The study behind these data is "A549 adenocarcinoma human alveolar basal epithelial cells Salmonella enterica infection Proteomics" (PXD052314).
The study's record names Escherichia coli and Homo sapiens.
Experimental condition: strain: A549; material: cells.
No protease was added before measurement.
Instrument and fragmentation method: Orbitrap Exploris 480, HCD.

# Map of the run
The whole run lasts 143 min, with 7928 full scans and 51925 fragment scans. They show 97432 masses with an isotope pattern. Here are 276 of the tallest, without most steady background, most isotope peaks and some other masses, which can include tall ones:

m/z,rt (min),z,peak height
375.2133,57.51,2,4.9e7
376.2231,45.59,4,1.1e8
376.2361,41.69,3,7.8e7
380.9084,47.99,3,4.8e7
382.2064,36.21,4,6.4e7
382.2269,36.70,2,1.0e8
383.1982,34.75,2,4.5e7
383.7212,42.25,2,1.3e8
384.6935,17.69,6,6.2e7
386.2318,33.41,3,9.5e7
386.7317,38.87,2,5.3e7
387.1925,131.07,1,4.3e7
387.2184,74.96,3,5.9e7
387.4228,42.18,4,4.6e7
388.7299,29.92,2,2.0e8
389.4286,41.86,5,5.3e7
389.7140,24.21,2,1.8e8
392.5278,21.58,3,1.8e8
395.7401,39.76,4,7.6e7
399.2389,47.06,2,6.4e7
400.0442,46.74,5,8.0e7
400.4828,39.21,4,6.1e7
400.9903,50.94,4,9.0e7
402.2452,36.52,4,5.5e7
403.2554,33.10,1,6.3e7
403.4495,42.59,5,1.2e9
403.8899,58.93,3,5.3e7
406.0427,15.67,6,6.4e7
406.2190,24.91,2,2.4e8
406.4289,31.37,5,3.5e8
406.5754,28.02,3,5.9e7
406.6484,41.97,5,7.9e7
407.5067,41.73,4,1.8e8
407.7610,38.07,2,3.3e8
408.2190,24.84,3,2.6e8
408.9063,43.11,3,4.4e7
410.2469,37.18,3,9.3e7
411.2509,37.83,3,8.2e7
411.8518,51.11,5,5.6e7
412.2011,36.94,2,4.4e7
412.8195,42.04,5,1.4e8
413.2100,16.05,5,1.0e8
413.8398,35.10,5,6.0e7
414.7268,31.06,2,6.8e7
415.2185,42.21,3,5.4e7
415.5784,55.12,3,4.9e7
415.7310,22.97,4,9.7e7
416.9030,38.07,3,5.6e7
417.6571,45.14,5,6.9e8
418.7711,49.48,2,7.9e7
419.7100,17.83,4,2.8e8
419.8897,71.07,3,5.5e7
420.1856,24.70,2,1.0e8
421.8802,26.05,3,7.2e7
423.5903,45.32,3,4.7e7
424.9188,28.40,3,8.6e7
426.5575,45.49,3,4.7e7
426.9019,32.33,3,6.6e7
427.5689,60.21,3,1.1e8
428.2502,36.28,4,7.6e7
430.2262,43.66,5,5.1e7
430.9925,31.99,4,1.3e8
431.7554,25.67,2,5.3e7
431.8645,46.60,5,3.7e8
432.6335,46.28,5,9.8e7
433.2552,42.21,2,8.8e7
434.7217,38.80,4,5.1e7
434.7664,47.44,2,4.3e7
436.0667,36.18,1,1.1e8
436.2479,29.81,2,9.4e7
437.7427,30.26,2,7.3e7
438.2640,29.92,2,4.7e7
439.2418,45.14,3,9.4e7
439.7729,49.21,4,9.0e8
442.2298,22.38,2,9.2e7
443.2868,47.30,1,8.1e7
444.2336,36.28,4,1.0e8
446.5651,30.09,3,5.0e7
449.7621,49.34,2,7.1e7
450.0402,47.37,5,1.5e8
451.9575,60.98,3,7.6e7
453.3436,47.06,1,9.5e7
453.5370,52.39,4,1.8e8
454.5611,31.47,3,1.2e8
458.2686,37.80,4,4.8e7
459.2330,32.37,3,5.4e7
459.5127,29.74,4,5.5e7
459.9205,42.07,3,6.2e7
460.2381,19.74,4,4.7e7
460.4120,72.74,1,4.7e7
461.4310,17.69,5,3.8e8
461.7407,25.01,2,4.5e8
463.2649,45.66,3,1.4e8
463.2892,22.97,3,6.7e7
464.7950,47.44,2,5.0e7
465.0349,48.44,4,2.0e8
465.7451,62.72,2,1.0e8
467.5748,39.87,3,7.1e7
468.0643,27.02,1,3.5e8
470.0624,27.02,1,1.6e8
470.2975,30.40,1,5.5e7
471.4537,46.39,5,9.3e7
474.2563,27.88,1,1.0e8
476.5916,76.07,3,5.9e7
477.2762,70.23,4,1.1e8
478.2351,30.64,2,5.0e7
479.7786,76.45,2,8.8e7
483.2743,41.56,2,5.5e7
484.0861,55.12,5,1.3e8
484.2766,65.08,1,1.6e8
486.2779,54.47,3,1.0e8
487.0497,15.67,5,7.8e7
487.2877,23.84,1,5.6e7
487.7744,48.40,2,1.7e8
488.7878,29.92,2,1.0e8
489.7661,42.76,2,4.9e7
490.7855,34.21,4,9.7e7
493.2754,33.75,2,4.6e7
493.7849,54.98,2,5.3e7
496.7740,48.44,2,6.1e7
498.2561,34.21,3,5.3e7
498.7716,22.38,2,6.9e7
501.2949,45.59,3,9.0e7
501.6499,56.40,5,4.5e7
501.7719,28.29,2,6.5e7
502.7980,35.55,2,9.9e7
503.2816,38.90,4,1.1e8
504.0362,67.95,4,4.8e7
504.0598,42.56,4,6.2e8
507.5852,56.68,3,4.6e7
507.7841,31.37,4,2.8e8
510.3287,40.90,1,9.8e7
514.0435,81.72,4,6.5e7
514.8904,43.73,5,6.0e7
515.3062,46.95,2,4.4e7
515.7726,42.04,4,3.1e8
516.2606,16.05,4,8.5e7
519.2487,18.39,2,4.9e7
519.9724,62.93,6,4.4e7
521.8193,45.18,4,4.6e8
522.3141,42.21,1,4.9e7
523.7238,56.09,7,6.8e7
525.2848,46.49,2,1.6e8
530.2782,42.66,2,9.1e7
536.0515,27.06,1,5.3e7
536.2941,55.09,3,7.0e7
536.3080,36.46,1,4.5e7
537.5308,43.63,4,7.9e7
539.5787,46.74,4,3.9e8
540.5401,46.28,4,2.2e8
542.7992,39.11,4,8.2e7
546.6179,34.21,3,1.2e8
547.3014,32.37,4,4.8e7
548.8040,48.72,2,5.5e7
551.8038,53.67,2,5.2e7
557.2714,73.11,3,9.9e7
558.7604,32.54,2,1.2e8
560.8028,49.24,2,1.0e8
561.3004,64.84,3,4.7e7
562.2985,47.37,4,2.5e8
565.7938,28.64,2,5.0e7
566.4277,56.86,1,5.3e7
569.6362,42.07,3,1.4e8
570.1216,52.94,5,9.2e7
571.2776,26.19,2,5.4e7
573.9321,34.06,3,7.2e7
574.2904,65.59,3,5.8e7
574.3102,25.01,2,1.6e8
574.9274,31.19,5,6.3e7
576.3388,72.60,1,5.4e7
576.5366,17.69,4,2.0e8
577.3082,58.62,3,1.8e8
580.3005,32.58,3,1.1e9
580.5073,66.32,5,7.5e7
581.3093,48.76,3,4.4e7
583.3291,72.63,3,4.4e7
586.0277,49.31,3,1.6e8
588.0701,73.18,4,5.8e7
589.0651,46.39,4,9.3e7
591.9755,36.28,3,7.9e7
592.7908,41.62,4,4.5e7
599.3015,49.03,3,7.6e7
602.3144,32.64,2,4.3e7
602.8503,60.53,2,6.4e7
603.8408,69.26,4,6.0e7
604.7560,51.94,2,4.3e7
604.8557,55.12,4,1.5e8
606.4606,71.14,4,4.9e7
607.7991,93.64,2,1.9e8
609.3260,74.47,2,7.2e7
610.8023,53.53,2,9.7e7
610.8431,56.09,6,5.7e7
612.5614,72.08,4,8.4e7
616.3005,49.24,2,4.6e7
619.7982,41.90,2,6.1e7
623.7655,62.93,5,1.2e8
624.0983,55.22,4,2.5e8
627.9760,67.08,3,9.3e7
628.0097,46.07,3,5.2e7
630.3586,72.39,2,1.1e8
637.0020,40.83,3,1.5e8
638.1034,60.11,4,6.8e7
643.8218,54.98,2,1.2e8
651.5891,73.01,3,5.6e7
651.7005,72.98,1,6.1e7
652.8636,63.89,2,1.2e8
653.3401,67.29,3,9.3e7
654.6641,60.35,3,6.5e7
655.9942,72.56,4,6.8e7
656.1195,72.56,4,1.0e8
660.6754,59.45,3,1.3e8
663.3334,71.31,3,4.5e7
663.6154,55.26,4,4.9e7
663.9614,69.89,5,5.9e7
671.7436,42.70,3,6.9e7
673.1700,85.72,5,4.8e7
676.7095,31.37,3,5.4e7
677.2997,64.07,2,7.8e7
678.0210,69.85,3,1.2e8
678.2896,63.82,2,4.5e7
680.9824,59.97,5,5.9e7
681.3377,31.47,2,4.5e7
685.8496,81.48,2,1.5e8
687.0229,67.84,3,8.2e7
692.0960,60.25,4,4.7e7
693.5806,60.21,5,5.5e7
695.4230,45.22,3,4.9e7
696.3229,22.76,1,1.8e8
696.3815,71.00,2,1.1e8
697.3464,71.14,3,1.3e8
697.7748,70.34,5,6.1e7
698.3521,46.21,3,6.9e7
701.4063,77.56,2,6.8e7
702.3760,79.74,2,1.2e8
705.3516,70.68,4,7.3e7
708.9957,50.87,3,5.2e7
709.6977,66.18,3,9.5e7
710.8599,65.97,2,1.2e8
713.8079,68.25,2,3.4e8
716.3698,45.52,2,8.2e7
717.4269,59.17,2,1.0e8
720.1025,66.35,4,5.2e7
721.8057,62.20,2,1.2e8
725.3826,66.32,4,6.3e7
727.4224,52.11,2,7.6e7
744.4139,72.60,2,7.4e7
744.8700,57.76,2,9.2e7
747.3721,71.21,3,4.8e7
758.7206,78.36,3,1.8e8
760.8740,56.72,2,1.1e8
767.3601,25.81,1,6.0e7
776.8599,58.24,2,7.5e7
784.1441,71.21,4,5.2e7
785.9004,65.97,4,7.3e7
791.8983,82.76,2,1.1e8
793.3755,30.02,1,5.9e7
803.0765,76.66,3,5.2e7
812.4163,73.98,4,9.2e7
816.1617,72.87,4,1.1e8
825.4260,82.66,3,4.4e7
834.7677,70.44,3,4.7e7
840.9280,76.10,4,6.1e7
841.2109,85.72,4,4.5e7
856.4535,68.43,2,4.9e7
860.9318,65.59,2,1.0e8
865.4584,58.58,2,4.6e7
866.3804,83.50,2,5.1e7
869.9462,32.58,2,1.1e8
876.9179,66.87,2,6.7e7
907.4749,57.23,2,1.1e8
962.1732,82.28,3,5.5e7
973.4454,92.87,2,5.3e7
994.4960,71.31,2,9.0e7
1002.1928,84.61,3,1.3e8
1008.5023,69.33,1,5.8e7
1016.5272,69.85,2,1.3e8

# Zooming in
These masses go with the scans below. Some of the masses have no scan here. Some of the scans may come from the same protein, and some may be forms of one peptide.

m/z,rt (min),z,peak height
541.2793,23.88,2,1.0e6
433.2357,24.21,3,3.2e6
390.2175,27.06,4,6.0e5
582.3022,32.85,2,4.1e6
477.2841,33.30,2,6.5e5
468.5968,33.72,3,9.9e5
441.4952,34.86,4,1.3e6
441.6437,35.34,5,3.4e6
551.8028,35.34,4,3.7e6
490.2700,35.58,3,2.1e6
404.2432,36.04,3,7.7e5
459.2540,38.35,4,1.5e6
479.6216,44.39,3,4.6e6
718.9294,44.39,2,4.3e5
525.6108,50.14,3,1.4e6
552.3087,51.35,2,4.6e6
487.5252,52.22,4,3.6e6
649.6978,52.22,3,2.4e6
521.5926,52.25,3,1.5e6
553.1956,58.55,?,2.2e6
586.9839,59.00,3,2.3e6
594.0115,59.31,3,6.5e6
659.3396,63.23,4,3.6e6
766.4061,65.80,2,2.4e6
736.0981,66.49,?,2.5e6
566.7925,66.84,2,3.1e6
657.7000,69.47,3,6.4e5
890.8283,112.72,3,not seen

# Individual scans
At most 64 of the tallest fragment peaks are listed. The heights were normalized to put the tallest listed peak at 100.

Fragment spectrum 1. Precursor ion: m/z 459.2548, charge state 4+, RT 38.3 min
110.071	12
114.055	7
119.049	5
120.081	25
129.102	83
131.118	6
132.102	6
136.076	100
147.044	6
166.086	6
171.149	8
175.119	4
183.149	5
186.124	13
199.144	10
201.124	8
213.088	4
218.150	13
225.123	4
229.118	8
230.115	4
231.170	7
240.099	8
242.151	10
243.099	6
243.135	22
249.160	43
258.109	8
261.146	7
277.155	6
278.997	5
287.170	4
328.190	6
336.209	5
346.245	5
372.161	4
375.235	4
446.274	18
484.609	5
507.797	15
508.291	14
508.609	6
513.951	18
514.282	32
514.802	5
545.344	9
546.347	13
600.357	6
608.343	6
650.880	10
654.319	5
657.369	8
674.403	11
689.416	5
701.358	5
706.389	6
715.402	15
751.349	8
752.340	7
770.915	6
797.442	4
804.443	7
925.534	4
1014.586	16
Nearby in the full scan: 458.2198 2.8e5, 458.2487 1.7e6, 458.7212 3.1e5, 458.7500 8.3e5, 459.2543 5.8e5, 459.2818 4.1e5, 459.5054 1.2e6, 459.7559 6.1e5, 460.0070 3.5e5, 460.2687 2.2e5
First choice: YLQETGKPLDETLKKA (prob. 99%)
Peaks accounted for: Y immonium 136.076; y2-NH3 201.124; y2 218.150; a2 249.160; b2 277.155; internal TGK 287.170; y6-H2O++ 336.209; y3 346.245; y9++ 507.797; y11++ 600.357; y12++ 650.880; y6 689.416; y13-H2O++ 706.389; y13++ 715.402; y14-NH3++ 770.915; y7 804.443; y9 1014.586

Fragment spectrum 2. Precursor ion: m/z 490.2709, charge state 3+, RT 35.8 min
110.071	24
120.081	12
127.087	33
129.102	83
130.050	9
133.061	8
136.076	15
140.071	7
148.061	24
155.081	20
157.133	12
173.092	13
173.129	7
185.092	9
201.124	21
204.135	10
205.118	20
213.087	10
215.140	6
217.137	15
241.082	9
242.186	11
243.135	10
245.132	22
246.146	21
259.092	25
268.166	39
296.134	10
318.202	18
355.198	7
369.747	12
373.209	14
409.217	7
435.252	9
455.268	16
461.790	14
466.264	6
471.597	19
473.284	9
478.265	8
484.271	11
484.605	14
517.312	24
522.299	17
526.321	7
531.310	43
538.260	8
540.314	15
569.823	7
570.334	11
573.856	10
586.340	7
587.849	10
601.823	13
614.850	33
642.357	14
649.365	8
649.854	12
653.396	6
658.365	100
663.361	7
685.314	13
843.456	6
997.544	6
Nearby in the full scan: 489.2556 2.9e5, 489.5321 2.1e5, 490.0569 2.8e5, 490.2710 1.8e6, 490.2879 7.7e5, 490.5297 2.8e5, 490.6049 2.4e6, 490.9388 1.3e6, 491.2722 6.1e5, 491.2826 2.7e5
First choice: ETLKKALTGHLEE (prob. 90%)
Peaks accounted for: H immonium 110.071; y1-H2O 130.050; y1 148.061; b2-H2O 213.087; y2-H2O 259.092; internal TGH 296.134; internal LTGH 409.217; precursor-H2O+++ 484.271; precursor-NH3+++ 484.605; b10-H2O++ 531.310; b10++ 540.314; b11-H2O++ 587.849; b6-H2O 653.396; y6 685.314; y9 997.544

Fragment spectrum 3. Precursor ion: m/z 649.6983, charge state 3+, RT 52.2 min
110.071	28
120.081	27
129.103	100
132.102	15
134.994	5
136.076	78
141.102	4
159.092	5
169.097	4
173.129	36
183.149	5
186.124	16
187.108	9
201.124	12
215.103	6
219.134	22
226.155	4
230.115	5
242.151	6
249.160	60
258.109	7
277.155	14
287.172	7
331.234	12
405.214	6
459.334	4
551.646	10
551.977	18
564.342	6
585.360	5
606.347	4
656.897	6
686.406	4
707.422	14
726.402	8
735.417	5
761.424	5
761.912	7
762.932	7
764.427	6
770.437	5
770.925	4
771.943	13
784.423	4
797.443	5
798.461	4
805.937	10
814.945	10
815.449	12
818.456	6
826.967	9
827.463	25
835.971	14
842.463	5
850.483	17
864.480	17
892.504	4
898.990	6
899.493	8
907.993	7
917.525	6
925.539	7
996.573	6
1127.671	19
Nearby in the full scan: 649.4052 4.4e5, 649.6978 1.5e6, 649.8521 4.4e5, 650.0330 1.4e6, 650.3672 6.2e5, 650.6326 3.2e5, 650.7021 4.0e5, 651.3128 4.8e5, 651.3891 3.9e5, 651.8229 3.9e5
Compared with scan 1, the neutral mass is about 113.08 Da heavier. Recurring here: scan 1's b2. Shifted by that mass, divided by the ion's charge: scan 1's y2 to 331.234 (y3 here), y3 to 459.334 (y4 here), y7 to 917.525 (y8 here), y9 to 1127.671 (y10 here), y9++ to 564.342 (y10++ here).
First choice: YLQETGKPLDETLKKAL (prob. 99%)
Peaks accounted for: y1 132.102; Y immonium 136.076; internal GK 186.124; internal KP 226.155; internal QE-CO 230.115; internal LQ 242.151; a2 249.160; internal QE 258.109; b2 277.155; internal TGK 287.172; y3 331.234; b3 405.214; y4 459.334; y10++ 564.342; y12++ 656.897; y13++ 707.422; y14-H2O++ 762.932; y14++ 771.943; y15-H2O++ 826.967; y15-NH3++ 827.463; y15++ 835.971; b16-H2O++ 899.493; y8 917.525; y10 1127.671

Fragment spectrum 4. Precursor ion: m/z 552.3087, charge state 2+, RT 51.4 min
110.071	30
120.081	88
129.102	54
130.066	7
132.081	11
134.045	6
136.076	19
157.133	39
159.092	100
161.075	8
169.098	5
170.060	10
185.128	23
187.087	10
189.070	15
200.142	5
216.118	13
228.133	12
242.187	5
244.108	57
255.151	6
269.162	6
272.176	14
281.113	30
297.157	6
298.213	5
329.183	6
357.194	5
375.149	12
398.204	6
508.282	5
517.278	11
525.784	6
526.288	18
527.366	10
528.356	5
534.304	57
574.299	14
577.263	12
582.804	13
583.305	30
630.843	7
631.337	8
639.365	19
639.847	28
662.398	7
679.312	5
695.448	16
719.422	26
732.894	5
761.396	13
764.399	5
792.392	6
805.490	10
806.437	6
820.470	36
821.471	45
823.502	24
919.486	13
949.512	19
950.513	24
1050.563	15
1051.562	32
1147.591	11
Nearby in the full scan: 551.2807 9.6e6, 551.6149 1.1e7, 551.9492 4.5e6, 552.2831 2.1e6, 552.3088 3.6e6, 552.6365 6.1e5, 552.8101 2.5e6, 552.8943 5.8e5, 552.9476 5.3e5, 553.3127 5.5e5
First choice: ALLKTPAQFD (prob. 99%)
Peaks accounted for: F immonium 120.081; y1 134.045; a2 157.133; b2 185.128; y2 281.113; internal PAQ 297.157; b3 298.213; internal TPAQ 398.204; y9-NH3++ 508.282; y5 577.263; b7 695.448; b8-H2O 805.490; b8 823.502; y8 919.486

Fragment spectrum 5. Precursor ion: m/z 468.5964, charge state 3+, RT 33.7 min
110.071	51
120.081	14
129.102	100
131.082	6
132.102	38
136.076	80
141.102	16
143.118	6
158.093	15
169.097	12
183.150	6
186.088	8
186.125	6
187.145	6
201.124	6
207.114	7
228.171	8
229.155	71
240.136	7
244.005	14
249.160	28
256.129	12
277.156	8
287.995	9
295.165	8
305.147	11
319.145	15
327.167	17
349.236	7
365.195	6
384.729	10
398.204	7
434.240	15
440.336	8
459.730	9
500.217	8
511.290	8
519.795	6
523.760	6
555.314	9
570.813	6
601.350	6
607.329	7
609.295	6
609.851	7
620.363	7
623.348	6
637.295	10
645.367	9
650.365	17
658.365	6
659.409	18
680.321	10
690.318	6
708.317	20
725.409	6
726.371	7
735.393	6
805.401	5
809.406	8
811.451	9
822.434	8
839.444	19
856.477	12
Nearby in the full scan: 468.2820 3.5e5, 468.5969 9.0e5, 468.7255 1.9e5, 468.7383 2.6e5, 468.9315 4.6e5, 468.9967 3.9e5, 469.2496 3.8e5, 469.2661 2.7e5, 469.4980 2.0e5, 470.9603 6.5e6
First choice: NAQRQQIKAAYL (prob. 98%)
Peaks accounted for: y1 132.102; Y immonium 136.076; a2 158.093; b2 186.088; y2-H2O 277.156; y2 295.165; internal KAAY 434.240; b9++ 519.795; b10++ 555.314; y10++ 609.851; y11++ 645.367; b6 726.371; a7 811.451; b7 839.444

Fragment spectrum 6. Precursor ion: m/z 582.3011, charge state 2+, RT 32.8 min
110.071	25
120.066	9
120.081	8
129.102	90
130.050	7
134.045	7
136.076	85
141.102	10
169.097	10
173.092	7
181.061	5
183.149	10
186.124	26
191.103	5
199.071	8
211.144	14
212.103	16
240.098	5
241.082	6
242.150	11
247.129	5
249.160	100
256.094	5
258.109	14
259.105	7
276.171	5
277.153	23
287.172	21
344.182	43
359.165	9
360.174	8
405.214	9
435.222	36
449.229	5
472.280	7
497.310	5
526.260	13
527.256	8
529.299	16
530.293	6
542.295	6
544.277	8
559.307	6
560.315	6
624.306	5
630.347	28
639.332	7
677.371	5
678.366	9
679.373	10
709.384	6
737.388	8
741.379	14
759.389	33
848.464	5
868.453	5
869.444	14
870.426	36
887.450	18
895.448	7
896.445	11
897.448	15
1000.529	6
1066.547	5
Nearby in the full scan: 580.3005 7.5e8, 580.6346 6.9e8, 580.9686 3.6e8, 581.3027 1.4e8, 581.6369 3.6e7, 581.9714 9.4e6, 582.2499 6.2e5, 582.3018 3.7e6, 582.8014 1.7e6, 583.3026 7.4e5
Compared with scan 1, the neutral mass is about 670.40 Da lighter. Shared peaks include scan 1's b2. Shifted by that mass: that scan's y7 to 134.045 (y1 here), y9 to 344.182 (y3 here).
First choice: YLQETGKPLD (prob. 99%)
Peaks accounted for: y1 134.045; Y immonium 136.076; internal PL-CO 183.149; internal GK 186.124; internal PL 211.144; internal QE-H2O 240.098; internal LQ 242.150; y2 247.129; a2 249.160; internal QE 258.109; b2 277.153; internal TGK 287.172; y3 344.182; b3 405.214; y8-H2O++ 435.222; y4 472.280; y5 529.299; y6 630.347; y7-H2O 741.379; y7 759.389; y8-H2O 869.444; y8-NH3 870.426; y8 887.450; y9 1000.529

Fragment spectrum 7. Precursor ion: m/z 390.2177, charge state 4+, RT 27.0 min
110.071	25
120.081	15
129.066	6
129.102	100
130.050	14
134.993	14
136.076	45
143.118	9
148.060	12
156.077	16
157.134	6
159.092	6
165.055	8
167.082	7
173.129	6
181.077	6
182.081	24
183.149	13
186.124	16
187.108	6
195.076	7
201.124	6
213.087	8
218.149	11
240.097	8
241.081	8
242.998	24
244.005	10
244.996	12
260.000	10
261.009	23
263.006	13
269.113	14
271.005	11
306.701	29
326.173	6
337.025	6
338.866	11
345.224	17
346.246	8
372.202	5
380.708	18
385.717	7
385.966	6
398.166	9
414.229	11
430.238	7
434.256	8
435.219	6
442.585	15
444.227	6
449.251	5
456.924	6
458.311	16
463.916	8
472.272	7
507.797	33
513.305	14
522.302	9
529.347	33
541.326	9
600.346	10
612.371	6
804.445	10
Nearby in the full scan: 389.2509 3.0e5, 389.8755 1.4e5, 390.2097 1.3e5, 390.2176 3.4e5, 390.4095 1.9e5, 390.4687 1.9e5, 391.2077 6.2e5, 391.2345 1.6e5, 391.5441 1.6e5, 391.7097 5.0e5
Relative to scan 1, the neutral mass is about 276.15 Da lighter. Recurring here: that scan's y2, y3, y7, y9++ and y11++.
First choice: QETGKPLDETLKKA (prob. 99%)
Peaks accounted for: y2-NH3 201.124; y2 218.149; b2-H2O 240.097; b2-NH3 241.081; y9+++ 338.866; y3 346.246; precursor-H2O++++ 385.717; precursor-NH3++++ 385.966; b4-H2O 398.166; y12+++ 434.256; b8++ 435.219; y9++ 507.797; y11++ 600.346; y7 804.445

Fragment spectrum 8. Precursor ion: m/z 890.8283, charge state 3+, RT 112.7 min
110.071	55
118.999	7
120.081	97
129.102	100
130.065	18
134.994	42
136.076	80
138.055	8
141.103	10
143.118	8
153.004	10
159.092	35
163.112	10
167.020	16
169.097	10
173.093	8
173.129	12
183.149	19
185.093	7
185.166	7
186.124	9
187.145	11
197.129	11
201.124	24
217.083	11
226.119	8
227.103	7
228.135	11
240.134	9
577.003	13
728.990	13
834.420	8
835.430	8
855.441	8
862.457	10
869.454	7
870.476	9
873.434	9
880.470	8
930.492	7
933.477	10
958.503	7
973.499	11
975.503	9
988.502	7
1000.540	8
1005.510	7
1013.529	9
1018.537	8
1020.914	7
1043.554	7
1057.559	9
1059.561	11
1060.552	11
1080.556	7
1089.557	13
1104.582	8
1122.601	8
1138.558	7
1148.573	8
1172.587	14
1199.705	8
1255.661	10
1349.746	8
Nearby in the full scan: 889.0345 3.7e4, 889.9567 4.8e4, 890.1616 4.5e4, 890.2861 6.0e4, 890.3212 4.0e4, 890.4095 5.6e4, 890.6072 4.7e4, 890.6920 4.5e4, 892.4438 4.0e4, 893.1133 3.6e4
First choice: no confident match

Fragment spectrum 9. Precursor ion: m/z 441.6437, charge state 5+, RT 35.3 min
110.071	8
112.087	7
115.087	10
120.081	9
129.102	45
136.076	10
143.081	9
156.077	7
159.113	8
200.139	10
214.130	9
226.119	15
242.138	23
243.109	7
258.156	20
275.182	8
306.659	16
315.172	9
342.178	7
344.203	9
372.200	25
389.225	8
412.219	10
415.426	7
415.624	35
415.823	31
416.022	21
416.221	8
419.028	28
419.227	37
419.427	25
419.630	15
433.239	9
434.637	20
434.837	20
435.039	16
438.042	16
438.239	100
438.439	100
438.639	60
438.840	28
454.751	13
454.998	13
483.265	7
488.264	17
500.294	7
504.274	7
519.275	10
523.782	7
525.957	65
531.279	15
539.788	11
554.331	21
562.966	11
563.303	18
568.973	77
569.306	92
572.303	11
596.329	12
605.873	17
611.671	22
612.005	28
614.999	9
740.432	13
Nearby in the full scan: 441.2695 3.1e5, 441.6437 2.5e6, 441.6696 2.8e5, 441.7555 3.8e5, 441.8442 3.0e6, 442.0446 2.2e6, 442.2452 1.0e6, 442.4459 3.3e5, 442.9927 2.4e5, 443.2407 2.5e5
First choice: RTNKEIRDINRVYREEL (prob. 90%)
Peaks accounted for: R-NH3 immonium 112.087; Y immonium 136.076; b4-NH3++ 242.138; b2 258.156; b5-NH3++ 306.659; b5++ 315.172; a3 344.203; b3 372.200; precursor-H2O^5 438.042; precursor-NH3^5 438.239; precursor-NH3^5 isotope 438.439; precursor-NH3^5 2nd isotope 438.639; precursor-NH3^5 3rd isotope 438.840; b4-NH3 483.265; y11+++ 488.264; b4 500.294; y12+++ 525.957; y8-NH3++ 531.279; y8++ 539.788; y13+++ 568.973; y13+++ isotope 569.306; y9++ 596.329; y14+++ 611.671; y14+++ isotope 612.005

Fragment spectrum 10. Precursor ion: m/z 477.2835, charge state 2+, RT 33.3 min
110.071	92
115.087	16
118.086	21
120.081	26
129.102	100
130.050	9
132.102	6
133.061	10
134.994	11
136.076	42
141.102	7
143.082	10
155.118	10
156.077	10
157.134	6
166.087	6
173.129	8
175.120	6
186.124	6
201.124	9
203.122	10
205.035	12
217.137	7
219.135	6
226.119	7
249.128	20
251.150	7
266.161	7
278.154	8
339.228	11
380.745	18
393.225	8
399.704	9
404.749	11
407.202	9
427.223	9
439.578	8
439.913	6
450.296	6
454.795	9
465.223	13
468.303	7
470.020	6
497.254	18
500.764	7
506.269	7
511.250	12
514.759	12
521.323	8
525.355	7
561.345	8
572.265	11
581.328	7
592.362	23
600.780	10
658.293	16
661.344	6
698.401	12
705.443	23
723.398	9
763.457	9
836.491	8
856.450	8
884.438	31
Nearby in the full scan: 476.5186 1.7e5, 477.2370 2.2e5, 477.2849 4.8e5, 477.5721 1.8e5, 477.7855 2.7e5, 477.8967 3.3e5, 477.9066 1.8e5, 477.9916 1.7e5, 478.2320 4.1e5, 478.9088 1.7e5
First choice: AALHKAIMV (prob. 99%)
Peaks accounted for: H immonium 110.071; a2 115.087; y1 118.086; b2 143.082; y2 249.128; b4 393.225; b5 521.323; y5 561.345; b6 592.362; y6 698.401; b7 705.443; b8 836.491

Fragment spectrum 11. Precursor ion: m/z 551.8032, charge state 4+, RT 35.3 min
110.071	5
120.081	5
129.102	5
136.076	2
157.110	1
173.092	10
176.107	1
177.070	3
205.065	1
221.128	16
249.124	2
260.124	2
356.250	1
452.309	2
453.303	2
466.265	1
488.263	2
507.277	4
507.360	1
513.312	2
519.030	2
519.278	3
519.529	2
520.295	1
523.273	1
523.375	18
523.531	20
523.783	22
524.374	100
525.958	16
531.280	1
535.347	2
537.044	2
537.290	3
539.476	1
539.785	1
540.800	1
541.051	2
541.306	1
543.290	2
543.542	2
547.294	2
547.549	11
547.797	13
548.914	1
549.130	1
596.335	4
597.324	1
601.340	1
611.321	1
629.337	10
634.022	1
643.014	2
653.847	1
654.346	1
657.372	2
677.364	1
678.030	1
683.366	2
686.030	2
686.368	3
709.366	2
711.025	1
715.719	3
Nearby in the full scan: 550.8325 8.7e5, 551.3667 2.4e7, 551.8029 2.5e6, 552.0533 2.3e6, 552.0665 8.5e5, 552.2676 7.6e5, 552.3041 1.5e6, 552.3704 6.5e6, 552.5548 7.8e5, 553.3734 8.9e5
Same neutral mass as scan 9, at another charge and at about the same time. Recurring here: scan 9's y8++, y11+++ and y12+++.
First choice: RTNKEIRDINRVYREEL (prob. 90%)
Peaks accounted for: Y immonium 136.076; b11+++ 466.265; y11+++ 488.263; b8++ 507.277; y12+++ 525.958; y8++ 539.785; precursor-H2O++++ 547.294; precursor-NH3++++ 547.549; precursor-NH3++++ isotope 547.797; a5 601.340; b5-H2O 611.321; b5 629.337; y10++ 653.847; y10++ isotope 654.346; y16+++ 683.366

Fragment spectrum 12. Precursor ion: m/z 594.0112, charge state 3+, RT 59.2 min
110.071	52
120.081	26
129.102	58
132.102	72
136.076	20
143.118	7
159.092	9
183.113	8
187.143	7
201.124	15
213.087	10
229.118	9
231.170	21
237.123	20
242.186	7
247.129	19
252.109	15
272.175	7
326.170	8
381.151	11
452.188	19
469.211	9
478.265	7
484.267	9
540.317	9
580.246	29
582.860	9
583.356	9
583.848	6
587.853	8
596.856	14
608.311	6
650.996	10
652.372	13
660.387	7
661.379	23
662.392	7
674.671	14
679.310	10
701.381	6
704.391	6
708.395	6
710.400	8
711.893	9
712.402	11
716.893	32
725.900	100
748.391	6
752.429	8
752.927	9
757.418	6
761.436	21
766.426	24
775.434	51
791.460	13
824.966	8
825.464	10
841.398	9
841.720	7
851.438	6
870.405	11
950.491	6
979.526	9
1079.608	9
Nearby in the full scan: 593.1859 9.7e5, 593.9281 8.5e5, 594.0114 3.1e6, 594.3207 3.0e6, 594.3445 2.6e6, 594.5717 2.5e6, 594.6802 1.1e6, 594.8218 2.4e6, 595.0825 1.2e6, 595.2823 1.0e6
First choice: ETLKKALTGHLEEVVL (prob. 90%)
Peaks accounted for: H immonium 110.071; y1 132.102; internal EV-CO 201.124; b2-H2O 213.087; internal EV 229.118; y2 231.170; internal LK 242.186; b3-H2O 326.170; b10++ 540.317; b11-H2O++ 587.853; b11++ 596.856; b12-H2O++ 652.372; b12++ 661.379; b13-H2O++ 716.893; b13++ 725.900; b14-H2O++ 766.426; b14++ 775.434; b15++ 824.966; b15++ isotope 825.464

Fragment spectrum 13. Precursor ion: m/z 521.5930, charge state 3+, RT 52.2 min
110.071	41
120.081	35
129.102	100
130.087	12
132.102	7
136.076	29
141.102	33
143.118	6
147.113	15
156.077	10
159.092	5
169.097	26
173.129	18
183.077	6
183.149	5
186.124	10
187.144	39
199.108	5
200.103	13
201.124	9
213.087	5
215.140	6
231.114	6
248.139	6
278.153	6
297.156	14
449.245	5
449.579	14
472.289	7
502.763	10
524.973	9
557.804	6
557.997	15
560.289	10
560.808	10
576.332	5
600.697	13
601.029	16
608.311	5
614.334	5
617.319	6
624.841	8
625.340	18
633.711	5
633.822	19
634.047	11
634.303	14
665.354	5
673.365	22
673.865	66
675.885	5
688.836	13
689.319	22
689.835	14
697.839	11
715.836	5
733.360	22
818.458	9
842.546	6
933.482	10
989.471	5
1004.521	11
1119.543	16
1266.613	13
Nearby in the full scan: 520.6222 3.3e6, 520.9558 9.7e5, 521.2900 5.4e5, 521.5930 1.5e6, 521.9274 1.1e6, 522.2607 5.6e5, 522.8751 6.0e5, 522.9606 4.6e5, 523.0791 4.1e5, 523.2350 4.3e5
First choice: PAQFDADELRAAMK (prob. 99%)
Peaks accounted for: F immonium 120.081; y1-H2O 129.102; y1-NH3 130.087; a2 141.102; y1 147.113; b2 169.097; y2 278.153; b3 297.156; y9++ 502.763; y5 576.332; b12-H2O++ 634.303; y12-H2O++ 688.836; y12++ 697.839; y13++ 733.360; y7 818.458; y8 933.482; y9 1004.521; y10 1119.543; y11 1266.613

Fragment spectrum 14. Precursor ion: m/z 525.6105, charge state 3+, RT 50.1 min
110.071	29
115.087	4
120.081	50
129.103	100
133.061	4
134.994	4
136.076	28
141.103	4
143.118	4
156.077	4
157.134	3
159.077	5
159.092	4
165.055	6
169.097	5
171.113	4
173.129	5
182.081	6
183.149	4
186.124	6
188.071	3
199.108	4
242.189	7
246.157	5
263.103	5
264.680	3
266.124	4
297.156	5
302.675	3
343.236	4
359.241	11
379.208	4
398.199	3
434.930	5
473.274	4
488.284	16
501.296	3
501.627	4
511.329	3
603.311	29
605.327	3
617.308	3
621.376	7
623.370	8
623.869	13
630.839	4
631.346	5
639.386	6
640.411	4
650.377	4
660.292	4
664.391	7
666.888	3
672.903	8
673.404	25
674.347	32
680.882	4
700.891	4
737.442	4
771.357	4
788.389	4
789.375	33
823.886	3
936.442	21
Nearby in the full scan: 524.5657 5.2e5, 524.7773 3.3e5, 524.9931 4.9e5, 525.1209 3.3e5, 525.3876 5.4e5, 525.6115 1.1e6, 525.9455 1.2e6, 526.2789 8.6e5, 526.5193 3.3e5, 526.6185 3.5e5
First choice: LKTPAQFDADELRA (prob. 99%)
Peaks accounted for: F immonium 120.081; b2 242.189; y2 246.157; internal PAQ 297.156; b3 343.236; y3 359.241; y4 488.284; b5 511.329; y5 603.311; b6-H2O 621.376; b6 639.386; y6 674.347; y7-H2O 771.357; y7 789.375; y8 936.442

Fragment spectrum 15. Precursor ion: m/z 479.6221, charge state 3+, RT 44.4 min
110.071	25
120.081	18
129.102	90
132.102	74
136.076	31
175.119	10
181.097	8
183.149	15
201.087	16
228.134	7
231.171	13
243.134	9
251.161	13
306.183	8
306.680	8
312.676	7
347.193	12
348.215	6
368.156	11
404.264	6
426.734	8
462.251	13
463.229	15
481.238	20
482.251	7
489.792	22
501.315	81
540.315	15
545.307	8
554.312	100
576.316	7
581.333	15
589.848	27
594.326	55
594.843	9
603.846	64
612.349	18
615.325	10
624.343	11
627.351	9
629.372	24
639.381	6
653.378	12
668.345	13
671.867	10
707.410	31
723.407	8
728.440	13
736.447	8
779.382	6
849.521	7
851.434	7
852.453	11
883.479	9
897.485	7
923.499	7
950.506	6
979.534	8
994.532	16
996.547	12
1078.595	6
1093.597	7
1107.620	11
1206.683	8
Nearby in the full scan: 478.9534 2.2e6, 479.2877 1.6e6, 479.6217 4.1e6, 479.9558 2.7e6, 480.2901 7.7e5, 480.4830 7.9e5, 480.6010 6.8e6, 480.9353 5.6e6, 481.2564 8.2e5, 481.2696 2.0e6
Relative to scan 12, the neutral mass is about 343.17 Da lighter. Shared peaks include scan 12's y1 and y2. Shifted by that mass, divided by the ion's charge: scan 12's b12++ to 489.792 (b9++ here), b13++ to 554.312 (b10++ here), b14++ to 603.846 (b11++ here), b15++ to 653.378 (b12++ here).
First choice: KKALTGHLEEVVL (prob. 99%)
Peaks accounted for: H immonium 110.071; b2++ 129.102; y1 132.102; y2 231.171; internal LE 243.134; b9++ 489.792; b10-H2O++ 545.307; b10++ 554.312; b11-H2O++ 594.843; b11++ 603.846; b12++ 653.378; b7 736.447; b8 849.521; y9 996.547; b10 1107.620; b11 1206.683

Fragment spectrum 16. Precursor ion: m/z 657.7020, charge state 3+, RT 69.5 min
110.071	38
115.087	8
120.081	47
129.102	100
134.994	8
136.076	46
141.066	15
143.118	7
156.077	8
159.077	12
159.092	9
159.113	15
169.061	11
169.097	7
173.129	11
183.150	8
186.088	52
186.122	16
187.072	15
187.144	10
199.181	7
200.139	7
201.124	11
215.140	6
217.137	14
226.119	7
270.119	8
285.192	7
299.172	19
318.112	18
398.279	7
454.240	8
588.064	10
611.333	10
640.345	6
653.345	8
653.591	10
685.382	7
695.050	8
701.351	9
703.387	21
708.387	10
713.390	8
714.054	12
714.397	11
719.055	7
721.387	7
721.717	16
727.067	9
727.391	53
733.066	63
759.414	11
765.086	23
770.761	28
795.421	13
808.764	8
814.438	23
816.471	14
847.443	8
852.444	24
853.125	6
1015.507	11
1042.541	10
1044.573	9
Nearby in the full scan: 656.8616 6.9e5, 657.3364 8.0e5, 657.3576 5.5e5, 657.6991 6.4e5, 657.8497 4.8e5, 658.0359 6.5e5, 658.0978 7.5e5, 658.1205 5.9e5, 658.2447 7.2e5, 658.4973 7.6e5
First choice: KGVDEATIIDILTKRNNA (prob. 90%)
Peaks accounted for: b2-NH3 169.097; y2-H2O 186.088; b2 186.122; y2-NH3 187.072; b3 285.192; b13++ 685.382; b7 701.351; y6 703.387; b8 814.438; y7 816.471; b10 1042.541; y9 1044.573

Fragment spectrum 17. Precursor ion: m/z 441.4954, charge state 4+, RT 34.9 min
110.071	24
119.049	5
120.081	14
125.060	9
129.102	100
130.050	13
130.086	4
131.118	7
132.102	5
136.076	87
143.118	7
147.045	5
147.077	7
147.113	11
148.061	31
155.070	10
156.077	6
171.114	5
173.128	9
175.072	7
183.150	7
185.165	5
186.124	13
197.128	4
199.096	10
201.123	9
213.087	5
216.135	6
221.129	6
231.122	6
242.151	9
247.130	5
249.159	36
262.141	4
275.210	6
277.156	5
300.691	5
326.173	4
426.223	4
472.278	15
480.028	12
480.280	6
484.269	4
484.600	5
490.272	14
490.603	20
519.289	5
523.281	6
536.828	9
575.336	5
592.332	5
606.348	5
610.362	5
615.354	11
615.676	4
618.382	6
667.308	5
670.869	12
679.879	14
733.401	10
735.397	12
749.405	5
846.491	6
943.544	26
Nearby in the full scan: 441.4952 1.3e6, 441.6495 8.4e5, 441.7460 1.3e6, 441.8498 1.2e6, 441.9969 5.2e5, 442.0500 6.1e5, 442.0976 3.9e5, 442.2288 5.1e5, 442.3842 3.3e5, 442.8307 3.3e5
Relative to scan 1, the neutral mass is about 71.04 Da lighter. The peaks in common include scan 1's b2. Shifted by that mass: that scan's y2 to 147.113 (y1 here), y3 to 275.210 (y2 here), y6 to 618.382 (y5 here), y7 to 733.401 (y6 here), y9 to 943.544 (y8 here).
First choice: YLQETGKPLDETLKK (prob. 99%)
Peaks accounted for: y1-H2O 129.102; y1-NH3 130.086; Y immonium 136.076; y1 147.113; a2 249.159; y2 275.210; b2 277.156; y5-H2O++ 300.691; internal PLD 326.173; y8++ 472.278; y11-H2O++ 606.348; y11++ 615.354; y5 618.382; y12-H2O++ 670.869; y12++ 679.879; y6 733.401; y13-NH3++ 735.397; y7 846.491; y8 943.544

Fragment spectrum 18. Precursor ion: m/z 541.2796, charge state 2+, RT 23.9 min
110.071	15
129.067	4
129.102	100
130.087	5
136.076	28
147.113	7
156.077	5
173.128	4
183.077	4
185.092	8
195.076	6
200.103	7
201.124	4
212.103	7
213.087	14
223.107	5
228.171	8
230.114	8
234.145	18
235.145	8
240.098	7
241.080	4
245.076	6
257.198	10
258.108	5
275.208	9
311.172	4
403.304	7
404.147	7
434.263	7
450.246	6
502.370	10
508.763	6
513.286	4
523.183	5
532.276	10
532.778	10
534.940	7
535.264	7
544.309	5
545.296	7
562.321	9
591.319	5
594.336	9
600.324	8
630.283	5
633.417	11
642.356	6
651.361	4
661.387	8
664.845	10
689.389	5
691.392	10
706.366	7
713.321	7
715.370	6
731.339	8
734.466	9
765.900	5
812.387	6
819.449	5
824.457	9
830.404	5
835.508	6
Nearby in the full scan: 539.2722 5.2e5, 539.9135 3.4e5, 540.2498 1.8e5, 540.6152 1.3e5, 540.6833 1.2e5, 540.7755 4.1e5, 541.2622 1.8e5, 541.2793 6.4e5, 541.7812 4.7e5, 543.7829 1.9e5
First choice: QEYVQTVKS (prob. 99%)
Peaks accounted for: Y immonium 136.076; a2 230.114; y2 234.145; b2-H2O 240.098; b2-NH3 241.080; b2 258.108; b3-NH3 404.147; y4 434.263; precursor-H2O++ 532.276; precursor-H2O++ isotope 532.778; y5-H2O 544.309; y5-NH3 545.296; y5 562.321; b5-H2O 630.283; y6 661.387; b6-H2O 731.339; y7 824.457; b7-H2O 830.404

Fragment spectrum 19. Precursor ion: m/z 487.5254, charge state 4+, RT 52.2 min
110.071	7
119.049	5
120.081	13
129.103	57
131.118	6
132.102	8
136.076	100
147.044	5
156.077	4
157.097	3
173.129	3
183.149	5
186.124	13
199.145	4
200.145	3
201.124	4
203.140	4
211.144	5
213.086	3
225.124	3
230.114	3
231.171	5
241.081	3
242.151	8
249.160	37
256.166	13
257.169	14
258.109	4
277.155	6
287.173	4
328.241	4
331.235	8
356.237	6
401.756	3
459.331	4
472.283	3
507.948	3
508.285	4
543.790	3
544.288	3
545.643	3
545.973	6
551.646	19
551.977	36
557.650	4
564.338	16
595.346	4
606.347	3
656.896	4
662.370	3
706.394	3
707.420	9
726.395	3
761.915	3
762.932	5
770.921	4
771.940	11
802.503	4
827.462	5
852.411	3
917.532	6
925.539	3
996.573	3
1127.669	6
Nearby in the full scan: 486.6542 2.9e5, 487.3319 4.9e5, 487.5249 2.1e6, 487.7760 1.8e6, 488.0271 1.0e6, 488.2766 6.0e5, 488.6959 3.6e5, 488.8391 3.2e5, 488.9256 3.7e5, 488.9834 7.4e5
Same neutral mass as scan 3, at another charge and at about the same time. The peaks in common include scan 3's y3, y4, y8, y10, y10++, y12++, y13++ and y14++.
First choice: YLQETGKPLDETLKKAL (prob. 99%)
Peaks accounted for: y1 132.102; Y immonium 136.076; internal PL-CO 183.149; internal GK 186.124; y2 203.140; internal PL 211.144; internal QE-CO 230.114; internal LQ 242.151; a2 249.160; internal QE 258.109; b2 277.155; internal TGK 287.173; y3 331.235; y7++ 401.756; y4 459.331; y15+++ 557.650; y10++ 564.338; y16+++ 595.346; y12++ 656.896; y13++ 707.420; y14-H2O++ 762.932; y14++ 771.940; y7 802.503; y15-NH3++ 827.462; y8 917.532; y10 1127.669

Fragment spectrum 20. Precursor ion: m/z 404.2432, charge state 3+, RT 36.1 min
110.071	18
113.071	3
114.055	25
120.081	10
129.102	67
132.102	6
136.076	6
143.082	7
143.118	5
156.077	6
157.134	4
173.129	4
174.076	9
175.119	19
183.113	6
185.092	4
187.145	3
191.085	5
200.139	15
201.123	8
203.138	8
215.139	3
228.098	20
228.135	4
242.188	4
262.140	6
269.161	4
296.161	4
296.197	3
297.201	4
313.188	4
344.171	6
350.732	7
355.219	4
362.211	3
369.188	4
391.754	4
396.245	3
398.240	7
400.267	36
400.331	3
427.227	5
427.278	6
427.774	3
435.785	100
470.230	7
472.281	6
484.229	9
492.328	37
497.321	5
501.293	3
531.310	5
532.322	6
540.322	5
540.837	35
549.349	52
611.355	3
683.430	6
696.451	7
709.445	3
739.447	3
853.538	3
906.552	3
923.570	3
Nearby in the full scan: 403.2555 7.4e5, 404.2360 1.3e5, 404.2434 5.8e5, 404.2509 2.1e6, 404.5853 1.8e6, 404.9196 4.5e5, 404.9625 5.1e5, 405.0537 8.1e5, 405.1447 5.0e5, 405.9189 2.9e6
First choice: ETLKKALTGHL (prob. 90%)
Peaks accounted for: H immonium 110.071; y1 132.102; y2 269.161; precursor-H2O+++ 398.240; y4 427.227; b4 472.281; b10-H2O++ 531.310; y5 540.322; y6 611.355; y7 739.447

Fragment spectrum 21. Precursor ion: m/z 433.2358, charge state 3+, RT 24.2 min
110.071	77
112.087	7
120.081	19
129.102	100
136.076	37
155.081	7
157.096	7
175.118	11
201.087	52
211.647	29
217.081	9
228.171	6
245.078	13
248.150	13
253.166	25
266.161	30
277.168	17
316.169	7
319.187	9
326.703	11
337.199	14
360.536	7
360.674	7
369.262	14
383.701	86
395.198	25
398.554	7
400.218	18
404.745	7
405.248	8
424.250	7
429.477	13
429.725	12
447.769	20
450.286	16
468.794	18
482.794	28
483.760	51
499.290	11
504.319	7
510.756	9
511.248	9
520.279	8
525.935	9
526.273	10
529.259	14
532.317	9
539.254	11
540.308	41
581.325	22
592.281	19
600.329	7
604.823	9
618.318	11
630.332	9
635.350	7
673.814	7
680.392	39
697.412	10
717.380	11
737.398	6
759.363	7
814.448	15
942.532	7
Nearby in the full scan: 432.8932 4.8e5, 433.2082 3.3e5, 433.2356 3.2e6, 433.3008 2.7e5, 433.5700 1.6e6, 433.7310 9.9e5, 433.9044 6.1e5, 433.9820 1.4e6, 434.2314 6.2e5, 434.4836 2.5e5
First choice: HKAIMVKGVDEA (prob. 99%)
Peaks accounted for: H immonium 110.071; y2-H2O 201.087; b2-H2O 248.150; b2 266.161; internal AIM 316.169; b3-H2O 319.187; b3 337.199; internal KGVD 400.218; b7++ 404.745; b8-H2O++ 424.250; b4 450.286; b9++ 482.794; b10++ 540.308; b5 581.325; b11++ 604.823; y6 618.318; b6 680.392; y7 717.380

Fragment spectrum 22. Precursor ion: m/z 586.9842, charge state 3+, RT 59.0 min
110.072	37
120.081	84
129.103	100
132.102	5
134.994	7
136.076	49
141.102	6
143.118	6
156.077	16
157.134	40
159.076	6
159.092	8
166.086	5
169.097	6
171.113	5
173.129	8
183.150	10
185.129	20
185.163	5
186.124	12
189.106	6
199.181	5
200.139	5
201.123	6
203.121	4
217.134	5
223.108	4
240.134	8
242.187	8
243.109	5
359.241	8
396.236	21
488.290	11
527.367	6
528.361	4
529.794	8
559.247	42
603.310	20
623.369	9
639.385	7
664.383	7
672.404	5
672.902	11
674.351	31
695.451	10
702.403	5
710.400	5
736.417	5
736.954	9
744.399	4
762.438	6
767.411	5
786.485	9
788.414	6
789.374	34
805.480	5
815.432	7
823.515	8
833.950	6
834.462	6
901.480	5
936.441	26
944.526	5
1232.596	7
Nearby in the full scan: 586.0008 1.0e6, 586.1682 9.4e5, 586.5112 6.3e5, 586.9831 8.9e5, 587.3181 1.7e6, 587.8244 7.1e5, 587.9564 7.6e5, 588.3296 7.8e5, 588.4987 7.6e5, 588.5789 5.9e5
Against scan 14, this peptide measures about 184.12 Da heavier. Shared peaks include that scan's y3, y4, y5, y6, y7 and y8. Shifted by that mass: that scan's b5 to 695.451 (b7 here), b6 to 823.515 (b8 here).
First choice: ALLKTPAQFDADELRA (prob. 99%)
Peaks accounted for: F immonium 120.081; a2 157.134; b2 185.129; y3 359.241; y4 488.290; y5 603.310; y6 674.351; b7 695.451; y7 789.374; b8-H2O 805.480; b8 823.515; y8 936.441; y11 1232.596

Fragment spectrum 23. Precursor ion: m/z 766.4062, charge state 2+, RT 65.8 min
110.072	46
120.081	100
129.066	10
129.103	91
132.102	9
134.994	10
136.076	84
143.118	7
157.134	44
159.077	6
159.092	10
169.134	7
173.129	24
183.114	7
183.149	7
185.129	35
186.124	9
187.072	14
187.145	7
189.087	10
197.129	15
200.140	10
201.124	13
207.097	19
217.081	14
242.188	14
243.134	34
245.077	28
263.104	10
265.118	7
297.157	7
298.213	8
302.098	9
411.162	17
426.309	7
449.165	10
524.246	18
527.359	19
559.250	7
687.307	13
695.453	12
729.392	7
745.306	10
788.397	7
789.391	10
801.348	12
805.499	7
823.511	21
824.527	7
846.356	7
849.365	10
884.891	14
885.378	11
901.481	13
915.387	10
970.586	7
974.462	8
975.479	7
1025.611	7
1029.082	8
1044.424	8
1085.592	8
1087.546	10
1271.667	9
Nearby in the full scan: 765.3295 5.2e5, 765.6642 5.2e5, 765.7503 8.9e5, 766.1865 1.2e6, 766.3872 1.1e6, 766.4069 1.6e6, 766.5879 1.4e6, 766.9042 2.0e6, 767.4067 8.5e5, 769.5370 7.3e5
Relative to scan 22, the neutral mass is about 227.13 Da lighter. Shared peaks include that scan's b2, b7 and b8.
First choice: ALLKTPAQFDADEL (prob. 99%)
Peaks accounted for: F immonium 120.081; y1 132.102; a2 157.134; b2 185.129; y2-H2O 243.134; internal PAQ 297.157; b3 298.213; internal DAD 302.098; b4 426.309; internal FDAD 449.165; b5 527.359; internal PAQFD 559.250; b7 695.453; b8-H2O 805.499; b8 823.511; b9 970.586; b10 1085.592; b12 1271.667

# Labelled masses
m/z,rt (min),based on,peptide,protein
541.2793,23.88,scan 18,QEYVQTVKS,ANXA1
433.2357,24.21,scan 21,HKAIMVKGVDEA,ANXA1
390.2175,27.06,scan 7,QETGKPLDETLKKA,ANXA1
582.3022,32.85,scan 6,YLQETGKPLD,ANXA1
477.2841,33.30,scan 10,AALHKAIMV,ANXA1
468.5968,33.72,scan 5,NAQRQQIKAAYL,ANXA1
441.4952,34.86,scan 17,YLQETGKPLDETLKK,ANXA1
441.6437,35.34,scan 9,RTNKEIRDINRVYREEL,ANXA1
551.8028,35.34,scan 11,RTNKEIRDINRVYREEL,ANXA1
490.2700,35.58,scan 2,ETLKKALTGHLEE,ANXA1
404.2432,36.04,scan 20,ETLKKALTGHL,ANXA1
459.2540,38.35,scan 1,YLQETGKPLDETLKKA,ANXA1
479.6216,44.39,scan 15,KKALTGHLEEVVL,ANXA1
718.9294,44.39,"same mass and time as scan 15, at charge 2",KKALTGHLEEVVL,ANXA1
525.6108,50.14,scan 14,LKTPAQFDADELRA,ANXA1
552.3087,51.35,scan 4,ALLKTPAQFD,ANXA1
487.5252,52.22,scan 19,YLQETGKPLDETLKKAL,ANXA1
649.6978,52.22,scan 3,YLQETGKPLDETLKKAL,ANXA1
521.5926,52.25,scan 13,PAQFDADELRAAMK,ANXA1
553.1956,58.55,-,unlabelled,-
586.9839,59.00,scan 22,ALLKTPAQFDADELRA,ANXA1
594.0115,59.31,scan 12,ETLKKALTGHLEEVVL,ANXA1
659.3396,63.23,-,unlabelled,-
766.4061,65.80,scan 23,ALLKTPAQFDADEL,ANXA1
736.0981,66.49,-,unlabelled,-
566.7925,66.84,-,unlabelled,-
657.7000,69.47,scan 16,KGVDEATIIDILTKRNNA,ANXA1
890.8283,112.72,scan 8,unlabelled,-

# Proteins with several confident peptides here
- Scans 1, 2, 3, 4, 5, 6, 7, 9, 10, 11, 12, 13, 14, 15, 16, 17, 18, 19, 20, 21, 22 and 23: 20 peptides of Annexin A1 (ANXA1, P04083). These scans cover residues 19-27, 49-128 and 144-160 of its 346 residues.